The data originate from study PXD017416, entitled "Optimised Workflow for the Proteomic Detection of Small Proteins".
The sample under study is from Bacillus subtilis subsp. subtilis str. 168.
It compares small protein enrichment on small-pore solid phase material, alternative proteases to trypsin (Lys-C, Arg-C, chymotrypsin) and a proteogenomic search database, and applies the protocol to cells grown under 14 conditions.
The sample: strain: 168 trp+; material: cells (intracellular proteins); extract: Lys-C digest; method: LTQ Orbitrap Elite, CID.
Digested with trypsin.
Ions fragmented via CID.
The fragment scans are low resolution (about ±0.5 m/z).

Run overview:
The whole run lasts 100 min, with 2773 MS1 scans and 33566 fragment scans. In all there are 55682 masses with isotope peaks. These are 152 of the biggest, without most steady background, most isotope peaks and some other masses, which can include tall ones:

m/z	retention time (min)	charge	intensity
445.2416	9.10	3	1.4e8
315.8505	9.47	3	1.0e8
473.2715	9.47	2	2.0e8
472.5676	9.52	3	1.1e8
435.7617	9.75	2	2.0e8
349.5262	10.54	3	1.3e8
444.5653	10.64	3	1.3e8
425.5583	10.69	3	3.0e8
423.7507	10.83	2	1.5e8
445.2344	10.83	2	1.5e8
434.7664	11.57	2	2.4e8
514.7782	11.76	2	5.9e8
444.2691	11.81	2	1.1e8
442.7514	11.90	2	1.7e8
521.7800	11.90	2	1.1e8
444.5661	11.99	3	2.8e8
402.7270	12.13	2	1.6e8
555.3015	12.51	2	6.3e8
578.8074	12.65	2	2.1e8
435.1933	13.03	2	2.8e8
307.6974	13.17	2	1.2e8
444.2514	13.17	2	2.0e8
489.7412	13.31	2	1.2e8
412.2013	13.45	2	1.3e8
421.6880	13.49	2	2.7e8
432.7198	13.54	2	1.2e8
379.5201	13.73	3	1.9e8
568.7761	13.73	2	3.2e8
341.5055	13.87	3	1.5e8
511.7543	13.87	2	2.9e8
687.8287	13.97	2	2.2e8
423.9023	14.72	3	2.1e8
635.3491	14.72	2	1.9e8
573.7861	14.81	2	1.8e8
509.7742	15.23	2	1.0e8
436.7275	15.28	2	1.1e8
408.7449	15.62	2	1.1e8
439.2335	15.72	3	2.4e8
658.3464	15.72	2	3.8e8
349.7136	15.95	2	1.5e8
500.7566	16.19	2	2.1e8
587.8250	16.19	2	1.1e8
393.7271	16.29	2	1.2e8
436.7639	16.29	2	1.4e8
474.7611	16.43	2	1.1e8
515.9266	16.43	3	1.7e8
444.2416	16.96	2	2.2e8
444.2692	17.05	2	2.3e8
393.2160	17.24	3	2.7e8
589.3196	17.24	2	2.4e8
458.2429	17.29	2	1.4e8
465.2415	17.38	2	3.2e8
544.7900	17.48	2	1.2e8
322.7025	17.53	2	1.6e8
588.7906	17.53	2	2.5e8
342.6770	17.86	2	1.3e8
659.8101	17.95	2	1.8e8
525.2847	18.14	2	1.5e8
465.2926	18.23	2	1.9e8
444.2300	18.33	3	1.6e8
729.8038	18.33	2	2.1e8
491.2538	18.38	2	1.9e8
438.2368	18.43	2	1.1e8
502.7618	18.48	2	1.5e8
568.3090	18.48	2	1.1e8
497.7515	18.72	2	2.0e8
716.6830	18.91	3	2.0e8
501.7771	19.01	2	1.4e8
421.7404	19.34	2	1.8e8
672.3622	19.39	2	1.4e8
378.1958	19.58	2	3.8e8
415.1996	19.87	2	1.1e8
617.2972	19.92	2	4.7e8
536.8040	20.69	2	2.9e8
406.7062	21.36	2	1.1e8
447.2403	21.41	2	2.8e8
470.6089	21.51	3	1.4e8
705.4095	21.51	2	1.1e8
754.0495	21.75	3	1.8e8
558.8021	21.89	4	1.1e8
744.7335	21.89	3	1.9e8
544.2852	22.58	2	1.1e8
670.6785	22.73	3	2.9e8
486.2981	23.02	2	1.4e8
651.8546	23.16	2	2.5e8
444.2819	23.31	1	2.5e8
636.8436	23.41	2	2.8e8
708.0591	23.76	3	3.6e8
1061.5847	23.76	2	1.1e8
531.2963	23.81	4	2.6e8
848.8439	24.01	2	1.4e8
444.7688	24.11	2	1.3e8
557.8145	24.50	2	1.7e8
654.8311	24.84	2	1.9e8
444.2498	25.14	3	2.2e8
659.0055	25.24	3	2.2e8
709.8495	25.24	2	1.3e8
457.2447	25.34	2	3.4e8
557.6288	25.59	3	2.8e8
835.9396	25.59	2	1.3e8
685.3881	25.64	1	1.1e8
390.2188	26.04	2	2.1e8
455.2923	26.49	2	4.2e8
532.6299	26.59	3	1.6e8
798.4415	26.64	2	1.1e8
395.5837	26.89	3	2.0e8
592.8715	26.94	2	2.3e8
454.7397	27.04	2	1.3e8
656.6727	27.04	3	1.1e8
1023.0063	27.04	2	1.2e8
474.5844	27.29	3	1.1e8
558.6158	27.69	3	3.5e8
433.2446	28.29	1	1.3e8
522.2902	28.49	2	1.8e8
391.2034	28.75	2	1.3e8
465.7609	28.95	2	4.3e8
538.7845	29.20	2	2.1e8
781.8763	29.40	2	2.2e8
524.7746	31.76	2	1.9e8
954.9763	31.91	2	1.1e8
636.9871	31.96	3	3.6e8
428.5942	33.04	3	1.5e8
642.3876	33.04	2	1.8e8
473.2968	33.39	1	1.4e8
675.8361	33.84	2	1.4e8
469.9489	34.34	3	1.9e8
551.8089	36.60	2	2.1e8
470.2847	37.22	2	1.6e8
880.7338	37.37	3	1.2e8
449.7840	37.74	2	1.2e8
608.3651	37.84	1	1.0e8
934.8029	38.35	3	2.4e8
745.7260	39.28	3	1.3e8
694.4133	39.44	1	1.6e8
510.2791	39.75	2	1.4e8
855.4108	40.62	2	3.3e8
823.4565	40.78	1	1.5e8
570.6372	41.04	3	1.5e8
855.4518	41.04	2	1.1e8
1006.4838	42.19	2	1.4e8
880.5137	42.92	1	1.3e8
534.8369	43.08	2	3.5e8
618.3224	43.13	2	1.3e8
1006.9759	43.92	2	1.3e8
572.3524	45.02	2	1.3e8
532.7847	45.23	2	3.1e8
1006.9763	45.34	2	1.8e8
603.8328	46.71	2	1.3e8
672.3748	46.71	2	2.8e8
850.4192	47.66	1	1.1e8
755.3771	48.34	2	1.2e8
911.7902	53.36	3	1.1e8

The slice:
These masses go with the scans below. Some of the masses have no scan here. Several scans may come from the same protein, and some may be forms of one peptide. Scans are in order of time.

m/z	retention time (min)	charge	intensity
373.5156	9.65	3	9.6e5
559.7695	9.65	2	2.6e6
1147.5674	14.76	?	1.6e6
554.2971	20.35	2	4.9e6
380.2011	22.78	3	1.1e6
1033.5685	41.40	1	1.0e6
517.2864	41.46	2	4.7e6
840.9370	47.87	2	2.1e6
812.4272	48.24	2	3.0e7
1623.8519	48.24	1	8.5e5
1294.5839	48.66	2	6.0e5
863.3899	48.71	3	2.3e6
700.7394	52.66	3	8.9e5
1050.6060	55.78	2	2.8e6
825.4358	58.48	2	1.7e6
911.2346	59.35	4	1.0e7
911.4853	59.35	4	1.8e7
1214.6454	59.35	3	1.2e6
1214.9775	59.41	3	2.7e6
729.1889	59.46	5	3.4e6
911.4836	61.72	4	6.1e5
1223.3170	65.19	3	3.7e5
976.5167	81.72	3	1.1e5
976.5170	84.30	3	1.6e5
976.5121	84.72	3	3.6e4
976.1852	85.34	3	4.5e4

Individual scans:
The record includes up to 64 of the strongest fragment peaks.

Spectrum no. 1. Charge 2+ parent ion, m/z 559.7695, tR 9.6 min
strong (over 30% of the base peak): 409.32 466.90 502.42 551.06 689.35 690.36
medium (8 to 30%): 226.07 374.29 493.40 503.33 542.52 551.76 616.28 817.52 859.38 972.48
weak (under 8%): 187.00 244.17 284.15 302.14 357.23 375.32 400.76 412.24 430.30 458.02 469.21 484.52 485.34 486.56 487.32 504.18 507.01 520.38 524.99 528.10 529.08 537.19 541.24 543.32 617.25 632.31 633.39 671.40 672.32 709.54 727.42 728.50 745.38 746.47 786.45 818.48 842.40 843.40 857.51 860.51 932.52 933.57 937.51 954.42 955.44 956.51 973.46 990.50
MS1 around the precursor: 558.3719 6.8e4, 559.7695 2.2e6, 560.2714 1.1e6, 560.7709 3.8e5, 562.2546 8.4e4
Putative IDs:
1. DADKGEENIK (0.99)
Protein: Lactate utilization protein C (lutC, O32259)
Explained peaks: 284.15 [b3-H2O] | 302.14 [b3] | 357.23 [y3-NH3] | 374.29 [y3] | 375.32 [y3 M+1] | 409.32 [y7^2+] | 412.24 [b4-H2O] | 430.30 [b4] | 466.90 [y8^2+] | 469.21 [b5-H2O] | 485.34 [y4-H2O] | 487.32 [b5] | 493.40 [y9-H2O^2+] | 502.42 [y9^2+] | 503.33 [y4] | 504.18 [y4 M+1] | 551.06 [precursor-H2O^2+] | 616.28 [b6] | 617.25 [b6 M+1] | 632.31 [y5] | 633.39 [y5 M+1] | 671.40 [y6-H2O] | 689.35 [y6] | 690.36 [y6 M+1] | 727.42 [b7-H2O] | 728.50 [b7-H2O M+1] | 745.38 [b7] | 746.47 [b7 M+1] | 817.52 [y7] | 818.48 [y7 M+1] | 842.40 [b8-NH3] | 843.40 [b8-NH3 M+1] | 859.38 [b8] | 860.51 [b8 M+1] | 932.52 [y8] | 933.57 [y8 M+1] | 954.42 [b9-H2O] | 955.44 [b9-NH3] | 956.51 [b9-NH3 M+1] | 972.48 [b9] | 973.46 [b9 M+1]

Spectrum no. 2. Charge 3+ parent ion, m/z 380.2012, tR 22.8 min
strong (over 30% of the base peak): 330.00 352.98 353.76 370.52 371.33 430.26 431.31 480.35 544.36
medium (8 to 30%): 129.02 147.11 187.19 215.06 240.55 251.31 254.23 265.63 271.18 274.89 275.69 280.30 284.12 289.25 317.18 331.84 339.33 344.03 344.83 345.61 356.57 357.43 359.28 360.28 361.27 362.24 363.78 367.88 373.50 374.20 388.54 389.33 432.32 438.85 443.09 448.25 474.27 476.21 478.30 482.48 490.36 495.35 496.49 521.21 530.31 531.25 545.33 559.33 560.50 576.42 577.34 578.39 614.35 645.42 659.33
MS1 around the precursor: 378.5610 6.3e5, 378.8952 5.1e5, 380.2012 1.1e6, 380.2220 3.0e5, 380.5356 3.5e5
Putative IDs:
1. PRFEEYGLK (0.99)
Protein: Lactate utilization protein C (lutC, O32259)
Explained peaks: 147.11 [y1] | 254.23 [b2] | 265.63 [b4^2+] | 317.18 [y3] | 330.00 [b5^2+] | 431.31 [b7-H2O^2+] | 480.35 [y4] | 530.31 [b4] | 659.33 [b5]

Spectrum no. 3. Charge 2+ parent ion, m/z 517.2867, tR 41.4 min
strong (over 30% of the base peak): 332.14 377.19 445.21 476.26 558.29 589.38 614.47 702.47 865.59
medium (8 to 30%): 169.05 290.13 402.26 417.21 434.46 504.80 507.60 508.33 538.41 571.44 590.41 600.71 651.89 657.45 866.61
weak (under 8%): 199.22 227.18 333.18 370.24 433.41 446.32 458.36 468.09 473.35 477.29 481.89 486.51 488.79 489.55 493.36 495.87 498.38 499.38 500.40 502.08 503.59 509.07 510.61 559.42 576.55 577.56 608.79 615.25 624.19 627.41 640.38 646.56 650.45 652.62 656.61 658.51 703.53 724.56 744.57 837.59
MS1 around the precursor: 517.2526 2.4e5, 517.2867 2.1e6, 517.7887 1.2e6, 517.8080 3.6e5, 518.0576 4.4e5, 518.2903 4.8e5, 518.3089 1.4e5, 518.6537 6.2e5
Putative IDs:
1. [+26.0157]-AAYILVSDR (0.90)
Protein: Lactate utilization protein C (lutC, O32259)
Explained peaks: 169.05 [b2] | 290.13 [y2] | 332.14 [b3] | 377.19 [y3] | 445.21 [b4] | 446.32 [b4 M+1] | 476.26 [y4] | 477.29 [y4 M+1] | 508.33 [precursor-H2O^2+] | 558.29 [b5] | 559.42 [b5 M+1] | 589.38 [y5] | 590.41 [y5 M+1] | 657.45 [b6] | 658.51 [b6 M+1] | 702.47 [y6] | 703.53 [y6 M+1] | 744.57 [b7] | 865.59 [y7] | 866.61 [y7 M+1]

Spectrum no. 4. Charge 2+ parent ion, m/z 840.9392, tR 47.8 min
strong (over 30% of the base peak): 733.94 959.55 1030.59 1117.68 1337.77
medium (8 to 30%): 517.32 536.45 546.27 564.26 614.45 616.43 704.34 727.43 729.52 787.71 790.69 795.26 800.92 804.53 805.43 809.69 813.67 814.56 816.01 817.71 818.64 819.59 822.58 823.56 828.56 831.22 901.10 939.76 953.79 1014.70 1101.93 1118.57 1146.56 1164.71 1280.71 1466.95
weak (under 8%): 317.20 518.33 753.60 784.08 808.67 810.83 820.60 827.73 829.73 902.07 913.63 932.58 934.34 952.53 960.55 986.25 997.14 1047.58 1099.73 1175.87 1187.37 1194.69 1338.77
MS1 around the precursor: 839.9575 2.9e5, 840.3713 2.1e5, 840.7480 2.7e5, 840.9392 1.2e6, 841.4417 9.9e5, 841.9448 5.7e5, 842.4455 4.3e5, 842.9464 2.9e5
Putative IDs: none found

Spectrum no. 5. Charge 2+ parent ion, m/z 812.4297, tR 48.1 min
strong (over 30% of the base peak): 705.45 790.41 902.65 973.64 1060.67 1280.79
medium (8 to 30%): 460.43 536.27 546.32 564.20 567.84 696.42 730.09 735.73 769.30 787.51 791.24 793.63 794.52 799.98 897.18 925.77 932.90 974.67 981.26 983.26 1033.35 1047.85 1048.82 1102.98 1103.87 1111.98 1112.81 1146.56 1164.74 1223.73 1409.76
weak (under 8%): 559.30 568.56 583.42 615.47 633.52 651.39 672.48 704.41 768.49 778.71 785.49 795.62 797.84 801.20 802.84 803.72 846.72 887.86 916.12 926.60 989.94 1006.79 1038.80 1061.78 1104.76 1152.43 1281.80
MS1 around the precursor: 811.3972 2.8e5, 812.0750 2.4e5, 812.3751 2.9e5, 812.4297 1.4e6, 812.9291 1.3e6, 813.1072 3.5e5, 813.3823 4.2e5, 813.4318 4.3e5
Putative IDs:
1. TLEGYSADDLVTVLK (0.99)
Protein: Lactate utilization protein C (lutC, O32259)
Explained peaks: 460.43 [y4] | 536.27 [a5] | 546.32 [b5-H2O] | 564.20 [b5] | 651.39 [b6] | 672.48 [y6] | 696.42 [y13-H2O^2+] | 704.41 [b7-H2O] | 705.45 [y13^2+] | 787.51 [y7] | 902.65 [y8] | 973.64 [y9] | 974.67 [y9 M+1] | 1060.67 [y10] | 1061.78 [y10 M+1] | 1146.56 [b11-H2O] | 1164.74 [b11] | 1223.73 [y11] | 1280.79 [y12] | 1281.80 [y12 M+1] | 1409.76 [y13]

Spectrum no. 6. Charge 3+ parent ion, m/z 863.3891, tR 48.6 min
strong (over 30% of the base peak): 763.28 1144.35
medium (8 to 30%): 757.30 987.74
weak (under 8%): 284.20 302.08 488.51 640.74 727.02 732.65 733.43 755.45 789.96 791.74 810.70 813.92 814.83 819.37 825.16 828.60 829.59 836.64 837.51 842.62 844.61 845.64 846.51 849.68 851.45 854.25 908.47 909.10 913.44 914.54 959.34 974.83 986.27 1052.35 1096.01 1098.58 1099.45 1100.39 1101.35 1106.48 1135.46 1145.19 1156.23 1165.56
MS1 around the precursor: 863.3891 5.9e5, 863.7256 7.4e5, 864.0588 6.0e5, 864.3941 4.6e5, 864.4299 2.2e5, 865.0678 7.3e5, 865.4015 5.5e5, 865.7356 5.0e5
Putative IDs:
1. DWPSEGTPVWEWDADKGEENIK (0.90)
Protein: Lactate utilization protein C (lutC, O32259)
Explained peaks: 757.30 [y20-H2O^3+] | 763.28 [y20^3+] | 908.47 [y15^2+] | 959.34 [y16^2+] | 987.74 [y17^2+] | 1052.35 [y18^2+] | 1144.35 [y20^2+]

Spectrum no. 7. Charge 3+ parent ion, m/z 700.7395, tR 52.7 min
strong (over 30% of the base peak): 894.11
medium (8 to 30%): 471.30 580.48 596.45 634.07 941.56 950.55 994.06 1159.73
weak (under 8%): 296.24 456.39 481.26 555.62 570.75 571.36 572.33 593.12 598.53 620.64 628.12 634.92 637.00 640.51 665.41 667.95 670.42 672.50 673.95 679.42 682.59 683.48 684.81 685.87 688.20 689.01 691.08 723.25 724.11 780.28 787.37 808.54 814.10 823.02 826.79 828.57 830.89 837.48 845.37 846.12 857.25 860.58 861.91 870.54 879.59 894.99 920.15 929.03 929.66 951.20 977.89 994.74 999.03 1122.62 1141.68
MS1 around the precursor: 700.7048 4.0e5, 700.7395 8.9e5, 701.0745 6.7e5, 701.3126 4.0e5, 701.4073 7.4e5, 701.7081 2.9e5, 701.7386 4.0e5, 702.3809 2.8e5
Putative IDs: no confident match

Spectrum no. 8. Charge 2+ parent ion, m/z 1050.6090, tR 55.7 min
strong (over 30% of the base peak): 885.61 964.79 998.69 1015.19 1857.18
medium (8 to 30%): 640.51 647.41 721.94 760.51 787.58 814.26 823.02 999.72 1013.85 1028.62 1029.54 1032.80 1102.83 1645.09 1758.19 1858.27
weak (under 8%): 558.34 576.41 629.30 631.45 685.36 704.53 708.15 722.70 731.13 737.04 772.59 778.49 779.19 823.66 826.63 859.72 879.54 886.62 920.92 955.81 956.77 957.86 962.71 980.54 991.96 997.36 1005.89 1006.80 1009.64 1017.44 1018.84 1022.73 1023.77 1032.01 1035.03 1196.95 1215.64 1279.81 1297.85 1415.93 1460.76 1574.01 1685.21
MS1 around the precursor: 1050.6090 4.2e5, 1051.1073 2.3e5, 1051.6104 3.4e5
Putative IDs:
1. D[+57.0215]IGRSVSLLPTTYIAIVPK (0.40)
2. [+57.0215]-DIGRSVSLLPTTYIAIVPK (0.40)
The doubt is over which residue is modified.
Protein: Lactate utilization protein C (lutC, O32259)
Explained peaks (first sequence): 558.34 [a5] | 640.51 [y6] | 685.36 [b6] | 772.59 [b7] | 787.58 [b14^2+] | 814.26 [b15-H2O^2+] | 823.02 [b15^2+] | 885.61 [b8] | 964.79 [y18^2+] | 998.69 [b9] | 999.72 [b9 M+1] | 1102.83 [y10] | 1279.81 [b12-H2O] | 1297.85 [b12] | 1415.93 [y13] | 1460.76 [b13] | 1574.01 [b14] | 1645.09 [b15] | 1758.19 [y16] | 1857.18 [b17] | 1858.27 [b17 M+1]

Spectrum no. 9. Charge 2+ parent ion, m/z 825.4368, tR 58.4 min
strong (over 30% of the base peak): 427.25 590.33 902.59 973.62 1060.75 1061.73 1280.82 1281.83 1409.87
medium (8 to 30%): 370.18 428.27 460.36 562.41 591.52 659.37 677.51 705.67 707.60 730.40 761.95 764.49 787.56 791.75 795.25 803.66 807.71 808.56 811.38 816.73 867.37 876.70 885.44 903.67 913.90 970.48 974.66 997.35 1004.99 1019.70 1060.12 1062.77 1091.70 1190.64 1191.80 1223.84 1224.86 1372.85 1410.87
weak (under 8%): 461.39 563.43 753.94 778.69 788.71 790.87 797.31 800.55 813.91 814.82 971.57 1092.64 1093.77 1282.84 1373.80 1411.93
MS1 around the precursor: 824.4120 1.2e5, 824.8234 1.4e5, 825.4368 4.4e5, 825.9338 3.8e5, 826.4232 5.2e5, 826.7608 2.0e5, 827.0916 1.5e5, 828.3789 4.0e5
Against scan 5, this peptide measures about 26.01 Da heavier. Recurring here: that scan's y7, y8, y9, y10, y11, y12, y13 and y13^2+. Moved by the same mass: scan 5's b5 to 590.33, b6 to 677.51, b11 to 1190.64.
Putative IDs:
1. [+26.0157]-TLEGYSADDLVTVLK (0.85)
Protein: Lactate utilization protein C (lutC, O32259)
Explained peaks: 370.18 [b3] | 427.25 [b4] | 428.27 [b4 M+1] | 460.36 [y4] | 461.39 [y4 M+1] | 562.41 [a5] | 590.33 [b5] | 591.52 [b5 M+1] | 659.37 [b6-H2O] | 677.51 [b6] | 705.67 [y13^2+] | 730.40 [b7-H2O] | 761.95 [y14^2+] | 787.56 [y7] | 788.71 [y7 M+1] | 816.73 [precursor-H2O^2+] | 902.59 [y8] | 903.67 [y8 M+1] | 973.62 [y9] | 974.66 [y9 M+1] | 1060.75 [y10] | 1061.73 [y10 M+1] | 1091.70 [b10] | 1092.64 [b10 M+1] | 1190.64 [b11] | 1191.80 [b11 M+1] | 1223.84 [y11] | 1224.86 [y11 M+1] | 1280.82 [y12] | 1281.83 [y12 M+1] | 1409.87 [y13] | 1410.87 [y13 M+1]

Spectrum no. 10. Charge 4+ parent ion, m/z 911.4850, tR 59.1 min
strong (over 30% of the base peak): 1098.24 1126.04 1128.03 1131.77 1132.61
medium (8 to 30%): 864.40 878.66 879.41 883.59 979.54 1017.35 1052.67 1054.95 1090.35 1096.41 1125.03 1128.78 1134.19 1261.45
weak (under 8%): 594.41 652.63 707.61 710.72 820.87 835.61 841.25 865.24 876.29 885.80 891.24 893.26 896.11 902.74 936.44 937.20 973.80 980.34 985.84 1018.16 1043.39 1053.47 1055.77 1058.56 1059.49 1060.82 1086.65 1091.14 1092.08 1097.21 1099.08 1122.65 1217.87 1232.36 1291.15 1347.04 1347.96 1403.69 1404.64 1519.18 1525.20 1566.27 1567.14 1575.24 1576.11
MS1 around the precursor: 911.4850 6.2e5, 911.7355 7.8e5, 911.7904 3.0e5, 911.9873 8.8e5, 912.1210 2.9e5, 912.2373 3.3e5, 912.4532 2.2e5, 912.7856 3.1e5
Putative IDs:
1. IHTELIETDSTGLYDALREQVSRFSGGPVIIPK picked at isotope +1 (0.75)
Protein: Lactate utilization protein C (lutC, O32259), if the peptide is right
Explained peaks: 594.41 [b5] | 707.61 [b6] | 864.40 [y24^3+] | 885.80 [y16^2+] | 979.54 [y27^3+] | 1017.35 [y28^3+] | 1052.67 [b9] | 1053.47 [b9 M+1] | 1054.95 [y29^3+] | 1403.69 [y26^2+]

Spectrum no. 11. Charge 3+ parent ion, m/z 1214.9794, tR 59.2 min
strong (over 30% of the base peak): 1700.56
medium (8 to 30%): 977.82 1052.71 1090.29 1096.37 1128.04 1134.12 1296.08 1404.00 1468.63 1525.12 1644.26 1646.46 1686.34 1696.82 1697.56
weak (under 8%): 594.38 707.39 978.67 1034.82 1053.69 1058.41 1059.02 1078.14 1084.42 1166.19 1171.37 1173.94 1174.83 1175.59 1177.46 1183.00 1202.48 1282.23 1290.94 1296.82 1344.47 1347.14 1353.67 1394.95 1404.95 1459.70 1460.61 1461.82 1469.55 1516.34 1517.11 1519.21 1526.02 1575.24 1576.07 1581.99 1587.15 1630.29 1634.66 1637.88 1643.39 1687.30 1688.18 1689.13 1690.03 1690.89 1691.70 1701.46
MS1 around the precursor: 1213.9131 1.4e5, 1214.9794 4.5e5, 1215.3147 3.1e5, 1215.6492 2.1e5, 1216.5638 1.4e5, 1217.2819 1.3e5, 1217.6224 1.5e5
Putative IDs:
1. IHTELIETDSTGLYDALREQ[+0.9840]VSRFSGGPVIIPK (0.70)
Protein: Lactate utilization protein C (lutC, O32259), if the peptide is right
Explained peaks: 594.38 [b5] | 707.39 [b6] | 977.82 [y18^2+] | 1052.71 [b9 or b29-H2O^3+] | 1096.37 [b30^3+] | 1134.12 [b31^3+] | 1173.94 [y21^2+] | 1296.08 [y24^2+] | 1353.67 [y25^2+] | 1404.00 [y26^2+] | 1468.63 [y27^2+] | 1525.12 [y28^2+] | 1581.99 [y29^2+] | 1644.26 [b30^2+] | 1646.46 [y30^2+] | 1696.82 [y31^2+] | 1700.56 [b31^2+]

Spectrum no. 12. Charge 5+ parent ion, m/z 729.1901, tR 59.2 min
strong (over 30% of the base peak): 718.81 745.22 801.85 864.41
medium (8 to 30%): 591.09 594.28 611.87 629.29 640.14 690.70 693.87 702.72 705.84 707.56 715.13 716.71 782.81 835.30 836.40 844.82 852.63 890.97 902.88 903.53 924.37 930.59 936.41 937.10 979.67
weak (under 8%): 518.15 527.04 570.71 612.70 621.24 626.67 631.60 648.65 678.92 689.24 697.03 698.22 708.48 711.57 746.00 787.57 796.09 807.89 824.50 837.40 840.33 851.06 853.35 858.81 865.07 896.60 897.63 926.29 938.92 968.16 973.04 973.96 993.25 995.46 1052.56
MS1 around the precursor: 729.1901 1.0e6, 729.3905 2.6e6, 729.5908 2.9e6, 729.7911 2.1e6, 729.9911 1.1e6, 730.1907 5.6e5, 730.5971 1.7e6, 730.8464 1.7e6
Putative IDs:
1. IHTELIETDSTGLYDALREQVSRFSGGPVIIPK (0.99)
Protein: Lactate utilization protein C (lutC, O32259)
Explained peaks: 594.28 [b5] | 629.29 [y12^2+] | 690.70 [y19^3+] | 705.84 [b13^2+] | 707.56 [b6] | 708.48 [b6 M+1] | 745.22 [y20^3+] | 801.85 [y22^3+] | 835.30 [y23^3+] | 844.82 [b15^2+] | 864.41 [y24^3+] | 937.10 [b17^2+] | 1052.56 [b9]

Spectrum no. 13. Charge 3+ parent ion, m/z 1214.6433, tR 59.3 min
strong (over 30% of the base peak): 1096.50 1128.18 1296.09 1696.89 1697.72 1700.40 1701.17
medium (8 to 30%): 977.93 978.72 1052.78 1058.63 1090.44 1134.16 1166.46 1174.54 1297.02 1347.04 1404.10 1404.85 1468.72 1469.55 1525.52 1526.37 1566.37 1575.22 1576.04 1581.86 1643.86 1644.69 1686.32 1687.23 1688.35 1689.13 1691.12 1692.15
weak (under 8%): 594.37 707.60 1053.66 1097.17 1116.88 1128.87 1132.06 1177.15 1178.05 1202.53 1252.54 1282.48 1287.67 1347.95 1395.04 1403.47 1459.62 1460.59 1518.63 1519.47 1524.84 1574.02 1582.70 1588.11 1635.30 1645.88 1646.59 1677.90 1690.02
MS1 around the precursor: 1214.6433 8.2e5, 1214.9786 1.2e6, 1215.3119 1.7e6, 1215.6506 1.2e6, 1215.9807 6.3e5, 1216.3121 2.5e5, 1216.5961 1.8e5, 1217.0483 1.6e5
The same neutral mass as scan 12, in a different charge state and at about the same time. The peaks in common include scan 12's b5, b6 and b9.
Putative IDs:
1. IHTELIETDSTGLYDALREQVSRFSGGPVIIPK (0.90)
Protein: Lactate utilization protein C (lutC, O32259)
Explained peaks: 594.37 [b5] | 707.60 [b6] | 977.93 [y18^2+] | 1052.78 [b9] | 1053.66 [b9 M+1] | 1058.63 [b29^3+] | 1116.88 [y20^2+] | 1252.54 [y23^2+] | 1296.09 [y24^2+] | 1395.04 [y26-H2O^2+] | 1404.10 [y26^2+] | 1459.62 [y27-H2O^2+] | 1460.59 [b26^2+] | 1468.72 [y27^2+] | 1574.02 [b14] | 1691.12 [b31-H2O^2+]

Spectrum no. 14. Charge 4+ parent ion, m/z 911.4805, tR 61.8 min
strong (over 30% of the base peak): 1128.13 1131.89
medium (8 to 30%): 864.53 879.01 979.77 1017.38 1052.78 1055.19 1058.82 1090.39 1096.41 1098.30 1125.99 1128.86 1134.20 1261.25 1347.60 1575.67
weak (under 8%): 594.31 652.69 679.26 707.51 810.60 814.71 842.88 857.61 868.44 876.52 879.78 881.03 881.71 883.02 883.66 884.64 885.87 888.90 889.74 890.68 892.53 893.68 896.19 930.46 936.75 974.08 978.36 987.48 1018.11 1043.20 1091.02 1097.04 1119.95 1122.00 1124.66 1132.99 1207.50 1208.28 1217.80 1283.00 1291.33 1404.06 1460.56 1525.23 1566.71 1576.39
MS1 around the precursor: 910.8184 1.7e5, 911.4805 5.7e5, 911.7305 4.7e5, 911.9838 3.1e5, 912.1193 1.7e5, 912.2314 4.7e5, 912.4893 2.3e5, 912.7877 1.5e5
Putative IDs:
1. IHTELIETDSTGLYDALREQ[+0.9840]VSRFSGGPVIIPK (0.40)
2. IHTELIETDSTGLYDALR[+0.9840]EQVSRFSGGPVIIPK (0.10)
The doubt is over which residue is modified.
Protein: Lactate utilization protein C (lutC, O32259), if the peptide is right
Explained peaks (first sequence): 594.31 [b5] | 707.51 [b6] | 864.53 [y24^3+] | 979.77 [y27^3+] | 1017.38 [y28^3+] | 1052.78 [b29-H2O^3+ or b9] | 1055.19 [y29^3+] | 1058.82 [b29^3+] | 1096.41 [b30^3+] | 1098.30 [y30^3+] | 1128.13 [b31-H2O^3+] | 1131.89 [y31^3+] | 1134.20 [b31^3+] | 1525.23 [y28^2+]

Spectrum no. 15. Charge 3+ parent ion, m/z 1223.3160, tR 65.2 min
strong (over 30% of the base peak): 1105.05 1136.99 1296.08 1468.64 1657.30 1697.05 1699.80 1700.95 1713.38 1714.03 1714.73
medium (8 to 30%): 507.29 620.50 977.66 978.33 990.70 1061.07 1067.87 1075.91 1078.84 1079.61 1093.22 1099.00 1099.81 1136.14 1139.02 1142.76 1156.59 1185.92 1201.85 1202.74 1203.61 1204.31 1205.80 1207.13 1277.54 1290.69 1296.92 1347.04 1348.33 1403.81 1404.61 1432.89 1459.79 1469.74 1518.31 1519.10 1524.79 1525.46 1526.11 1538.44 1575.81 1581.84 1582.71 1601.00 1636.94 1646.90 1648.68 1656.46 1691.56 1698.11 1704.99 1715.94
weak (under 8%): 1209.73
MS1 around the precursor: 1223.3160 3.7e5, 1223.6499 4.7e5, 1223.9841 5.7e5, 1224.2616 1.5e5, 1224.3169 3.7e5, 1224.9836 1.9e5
Putative IDs:
1. [+26.0157]-IHTELIETDSTGLYDALREQVSRFSGGPVIIPK (0.35)
Protein: Lactate utilization protein C (lutC, O32259), if the peptide is right
Explained peaks: 507.29 [b4] | 977.66 [y18^2+] | 1105.05 [b30^3+] | 1156.59 [b20^2+] | 1201.85 [y22^2+] | 1296.08 [y24^2+] | 1403.81 [y26^2+] | 1468.64 [y27^2+] | 1524.79 [y28^2+] | 1581.84 [b14-H2O or y29^2+] | 1656.46 [b30^2+] | 1713.38 [b31^2+] | 1714.73 [b15]

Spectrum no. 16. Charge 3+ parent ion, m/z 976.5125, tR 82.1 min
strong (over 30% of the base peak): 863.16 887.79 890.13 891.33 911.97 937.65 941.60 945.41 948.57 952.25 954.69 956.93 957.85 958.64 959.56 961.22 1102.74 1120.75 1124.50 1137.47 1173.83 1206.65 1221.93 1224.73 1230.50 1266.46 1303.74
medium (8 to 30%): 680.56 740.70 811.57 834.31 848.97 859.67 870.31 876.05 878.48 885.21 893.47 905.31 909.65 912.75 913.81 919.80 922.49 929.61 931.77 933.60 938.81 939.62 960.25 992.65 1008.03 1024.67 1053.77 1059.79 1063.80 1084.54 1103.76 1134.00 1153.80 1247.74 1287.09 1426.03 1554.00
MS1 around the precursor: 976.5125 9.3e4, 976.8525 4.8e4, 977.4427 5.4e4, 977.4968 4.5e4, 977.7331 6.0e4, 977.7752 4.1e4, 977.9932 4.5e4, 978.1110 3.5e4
Putative IDs:
1. KAEQAN[+0.9840]VGITFSEITLAESGTVVLFSSK (0.40)
2. KAEQ[+0.9840]ANVGITFSEITLAESGTVVLFSSK (0.35)
The doubt is over which residue is modified.
Protein: Lactate utilization protein C (lutC, O32259), if the peptide is right
Explained peaks (first sequence): 680.56 [y6] | 887.79 [b17^2+] | 937.65 [y9] | 938.81 [y9 M+1] | 957.85 [y18^2+] | 1024.67 [y10 or b20^2+] | 1124.50 [b22^2+] | 1153.80 [y11] | 1224.73 [y12] | 1230.50 [b24^2+] | 1247.74 [b12]

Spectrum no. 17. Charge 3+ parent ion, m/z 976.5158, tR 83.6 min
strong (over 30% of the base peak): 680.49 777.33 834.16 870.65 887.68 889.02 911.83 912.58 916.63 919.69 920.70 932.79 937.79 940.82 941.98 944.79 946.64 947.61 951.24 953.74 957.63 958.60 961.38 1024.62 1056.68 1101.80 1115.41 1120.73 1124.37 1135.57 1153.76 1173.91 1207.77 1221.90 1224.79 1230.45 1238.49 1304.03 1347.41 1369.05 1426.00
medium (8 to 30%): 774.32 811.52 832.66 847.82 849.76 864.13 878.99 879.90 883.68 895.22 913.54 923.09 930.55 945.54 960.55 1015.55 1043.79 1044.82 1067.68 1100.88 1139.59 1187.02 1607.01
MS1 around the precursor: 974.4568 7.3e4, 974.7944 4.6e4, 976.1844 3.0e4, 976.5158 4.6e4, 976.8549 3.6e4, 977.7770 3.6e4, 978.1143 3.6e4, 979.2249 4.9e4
Putative IDs:
1. KAEQAN[+0.9840]VGITFSEITLAESGTVVLFSSK (0.35)
2. KAEQ[+0.9840]ANVGITFSEITLAESGTVVLFSSK (0.35)
3. KAEQANVGITFSEITLAESGTVVLFSSK picked at isotope +1 (0.10)
Protein: Lactate utilization protein C (lutC, O32259), if the peptide is right
Explained peaks (first sequence): 680.49 [y6] | 878.99 [b17-H2O^2+] | 937.79 [y9] | 1015.55 [b20-H2O^2+] | 1024.62 [y10] | 1153.76 [y11] | 1224.79 [y12]

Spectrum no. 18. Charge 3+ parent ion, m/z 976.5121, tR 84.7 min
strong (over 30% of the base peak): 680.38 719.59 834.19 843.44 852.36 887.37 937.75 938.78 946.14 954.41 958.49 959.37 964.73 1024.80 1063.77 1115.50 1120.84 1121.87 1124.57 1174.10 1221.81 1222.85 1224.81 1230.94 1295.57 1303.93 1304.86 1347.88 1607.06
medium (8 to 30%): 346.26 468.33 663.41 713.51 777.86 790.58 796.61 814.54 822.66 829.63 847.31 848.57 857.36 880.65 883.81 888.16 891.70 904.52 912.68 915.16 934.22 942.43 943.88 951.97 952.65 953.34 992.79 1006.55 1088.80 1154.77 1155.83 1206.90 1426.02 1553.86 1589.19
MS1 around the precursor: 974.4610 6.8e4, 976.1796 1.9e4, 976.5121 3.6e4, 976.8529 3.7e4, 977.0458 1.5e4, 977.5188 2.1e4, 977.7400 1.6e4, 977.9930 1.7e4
Putative IDs:
1. KAEQAN[+0.9840]VGITFSEITLAESGTVVLFSSK (0.40)
2. KAEQ[+0.9840]ANVGITFSEITLAESGTVVLFSSK (0.35)
The doubt is over which residue is modified.
Protein: Lactate utilization protein C (lutC, O32259), if the peptide is right
Explained peaks (first sequence): 468.33 [y4] | 680.38 [y6] | 852.36 [b16^2+] | 880.65 [y8] | 912.68 [b9] | 937.75 [y9] | 938.78 [y9 M+1] | 943.88 [b18-H2O^2+] | 952.65 [b18^2+] | 958.49 [y18^2+] | 1024.80 [y10 or b20^2+] | 1124.57 [b22^2+] | 1174.10 [b23^2+] | 1206.90 [y12-H2O] | 1224.81 [y12] | 1230.94 [b24^2+] | 1295.57 [b25-H2O^2+] | 1347.88 [b26^2+]

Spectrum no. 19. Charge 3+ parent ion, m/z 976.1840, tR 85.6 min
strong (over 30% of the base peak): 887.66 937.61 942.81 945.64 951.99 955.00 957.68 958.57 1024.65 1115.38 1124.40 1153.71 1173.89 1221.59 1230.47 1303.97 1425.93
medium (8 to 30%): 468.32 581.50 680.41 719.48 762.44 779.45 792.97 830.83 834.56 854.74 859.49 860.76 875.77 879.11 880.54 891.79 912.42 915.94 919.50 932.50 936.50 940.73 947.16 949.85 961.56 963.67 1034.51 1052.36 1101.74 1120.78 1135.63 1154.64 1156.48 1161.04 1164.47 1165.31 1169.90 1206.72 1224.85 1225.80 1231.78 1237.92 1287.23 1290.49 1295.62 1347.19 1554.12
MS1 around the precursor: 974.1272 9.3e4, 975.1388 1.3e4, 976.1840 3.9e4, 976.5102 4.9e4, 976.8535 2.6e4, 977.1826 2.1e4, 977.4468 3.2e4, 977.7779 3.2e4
Putative IDs:
1. KAEQANVGITFSEITLAESGTVVLFSSK (0.90)
Protein: Lactate utilization protein C (lutC, O32259)
Explained peaks: 468.32 [y4] | 581.50 [y5] | 680.41 [y6] | 779.45 [y7] | 880.54 [y8] | 887.66 [b17^2+] | 937.61 [y9] | 951.99 [b18^2+] | 1024.65 [y10] | 1115.38 [b22-H2O^2+] | 1124.40 [b22^2+] | 1135.63 [y11-H2O] | 1153.71 [y11] | 1154.64 [y11 M+1] | 1173.89 [b23^2+] | 1206.72 [y12-H2O] | 1224.85 [y12] | 1225.80 [y12 M+1] | 1230.47 [b24^2+] | 1303.97 [b25^2+] | 1347.19 [b26^2+]

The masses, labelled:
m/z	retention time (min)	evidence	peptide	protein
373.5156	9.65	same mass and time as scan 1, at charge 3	DADKGEENIK	lutC
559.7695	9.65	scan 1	DADKGEENIK	lutC
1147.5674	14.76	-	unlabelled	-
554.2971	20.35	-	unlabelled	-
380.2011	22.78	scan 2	PRFEEYGLK	lutC
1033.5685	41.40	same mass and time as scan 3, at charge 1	[+26.0157]-AAYILVSDR	lutC
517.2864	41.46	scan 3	[+26.0157]-AAYILVSDR	lutC
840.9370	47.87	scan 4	unlabelled	-
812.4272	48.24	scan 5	TLEGYSADDLVTVLK	lutC
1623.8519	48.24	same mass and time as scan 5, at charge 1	TLEGYSADDLVTVLK	lutC
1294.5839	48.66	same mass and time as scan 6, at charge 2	DWPSEGTPVWEWDADKGEENIK	lutC
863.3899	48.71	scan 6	DWPSEGTPVWEWDADKGEENIK	lutC
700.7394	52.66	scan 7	unlabelled	-
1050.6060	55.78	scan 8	D[+57.0215]IGRSVSLLPTTYIAIVPK (site uncertain)	lutC
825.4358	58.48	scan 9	[+26.0157]-TLEGYSADDLVTVLK	lutC
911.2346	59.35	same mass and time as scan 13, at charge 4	IHTELIETDSTGLYDALREQVSRFSGGPVIIPK	lutC
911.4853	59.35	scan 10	IHTELIETDSTGLYDALREQVSRFSGGPVIIPK picked at isotope +1 (uncertain)	lutC, if the peptide is right
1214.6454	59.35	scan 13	IHTELIETDSTGLYDALREQVSRFSGGPVIIPK	lutC
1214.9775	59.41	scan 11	IHTELIETDSTGLYDALREQ[+0.9840]VSRFSGGPVIIPK (uncertain)	lutC, if the peptide is right
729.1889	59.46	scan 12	IHTELIETDSTGLYDALREQVSRFSGGPVIIPK	lutC
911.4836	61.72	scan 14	IHTELIETDSTGLYDALREQ[+0.9840]VSRFSGGPVIIPK (only a guess)	lutC, if the peptide is right
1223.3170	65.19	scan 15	[+26.0157]-IHTELIETDSTGLYDALREQVSRFSGGPVIIPK (only a guess)	lutC, if the peptide is right
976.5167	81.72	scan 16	KAEQAN[+0.9840]VGITFSEITLAESGTVVLFSSK (only a guess)	lutC, if the peptide is right
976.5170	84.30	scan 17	KAEQAN[+0.9840]VGITFSEITLAESGTVVLFSSK (only a guess)	lutC, if the peptide is right
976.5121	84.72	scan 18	KAEQAN[+0.9840]VGITFSEITLAESGTVVLFSSK (only a guess)	lutC, if the peptide is right
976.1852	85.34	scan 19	KAEQANVGITFSEITLAESGTVVLFSSK	lutC

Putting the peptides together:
- Scans 1, 2, 3, 5, 6, 8, 9, 12, 13 and 19: 8 peptides of Lactate utilization protein C (lutC, O32259). These scans cover residues 42-56, 62-94, 96-104, 110-178 and 232-240 of its 240 residues. Scans 10, 11, 14, 15, 16, 17 and 18 may belong here too.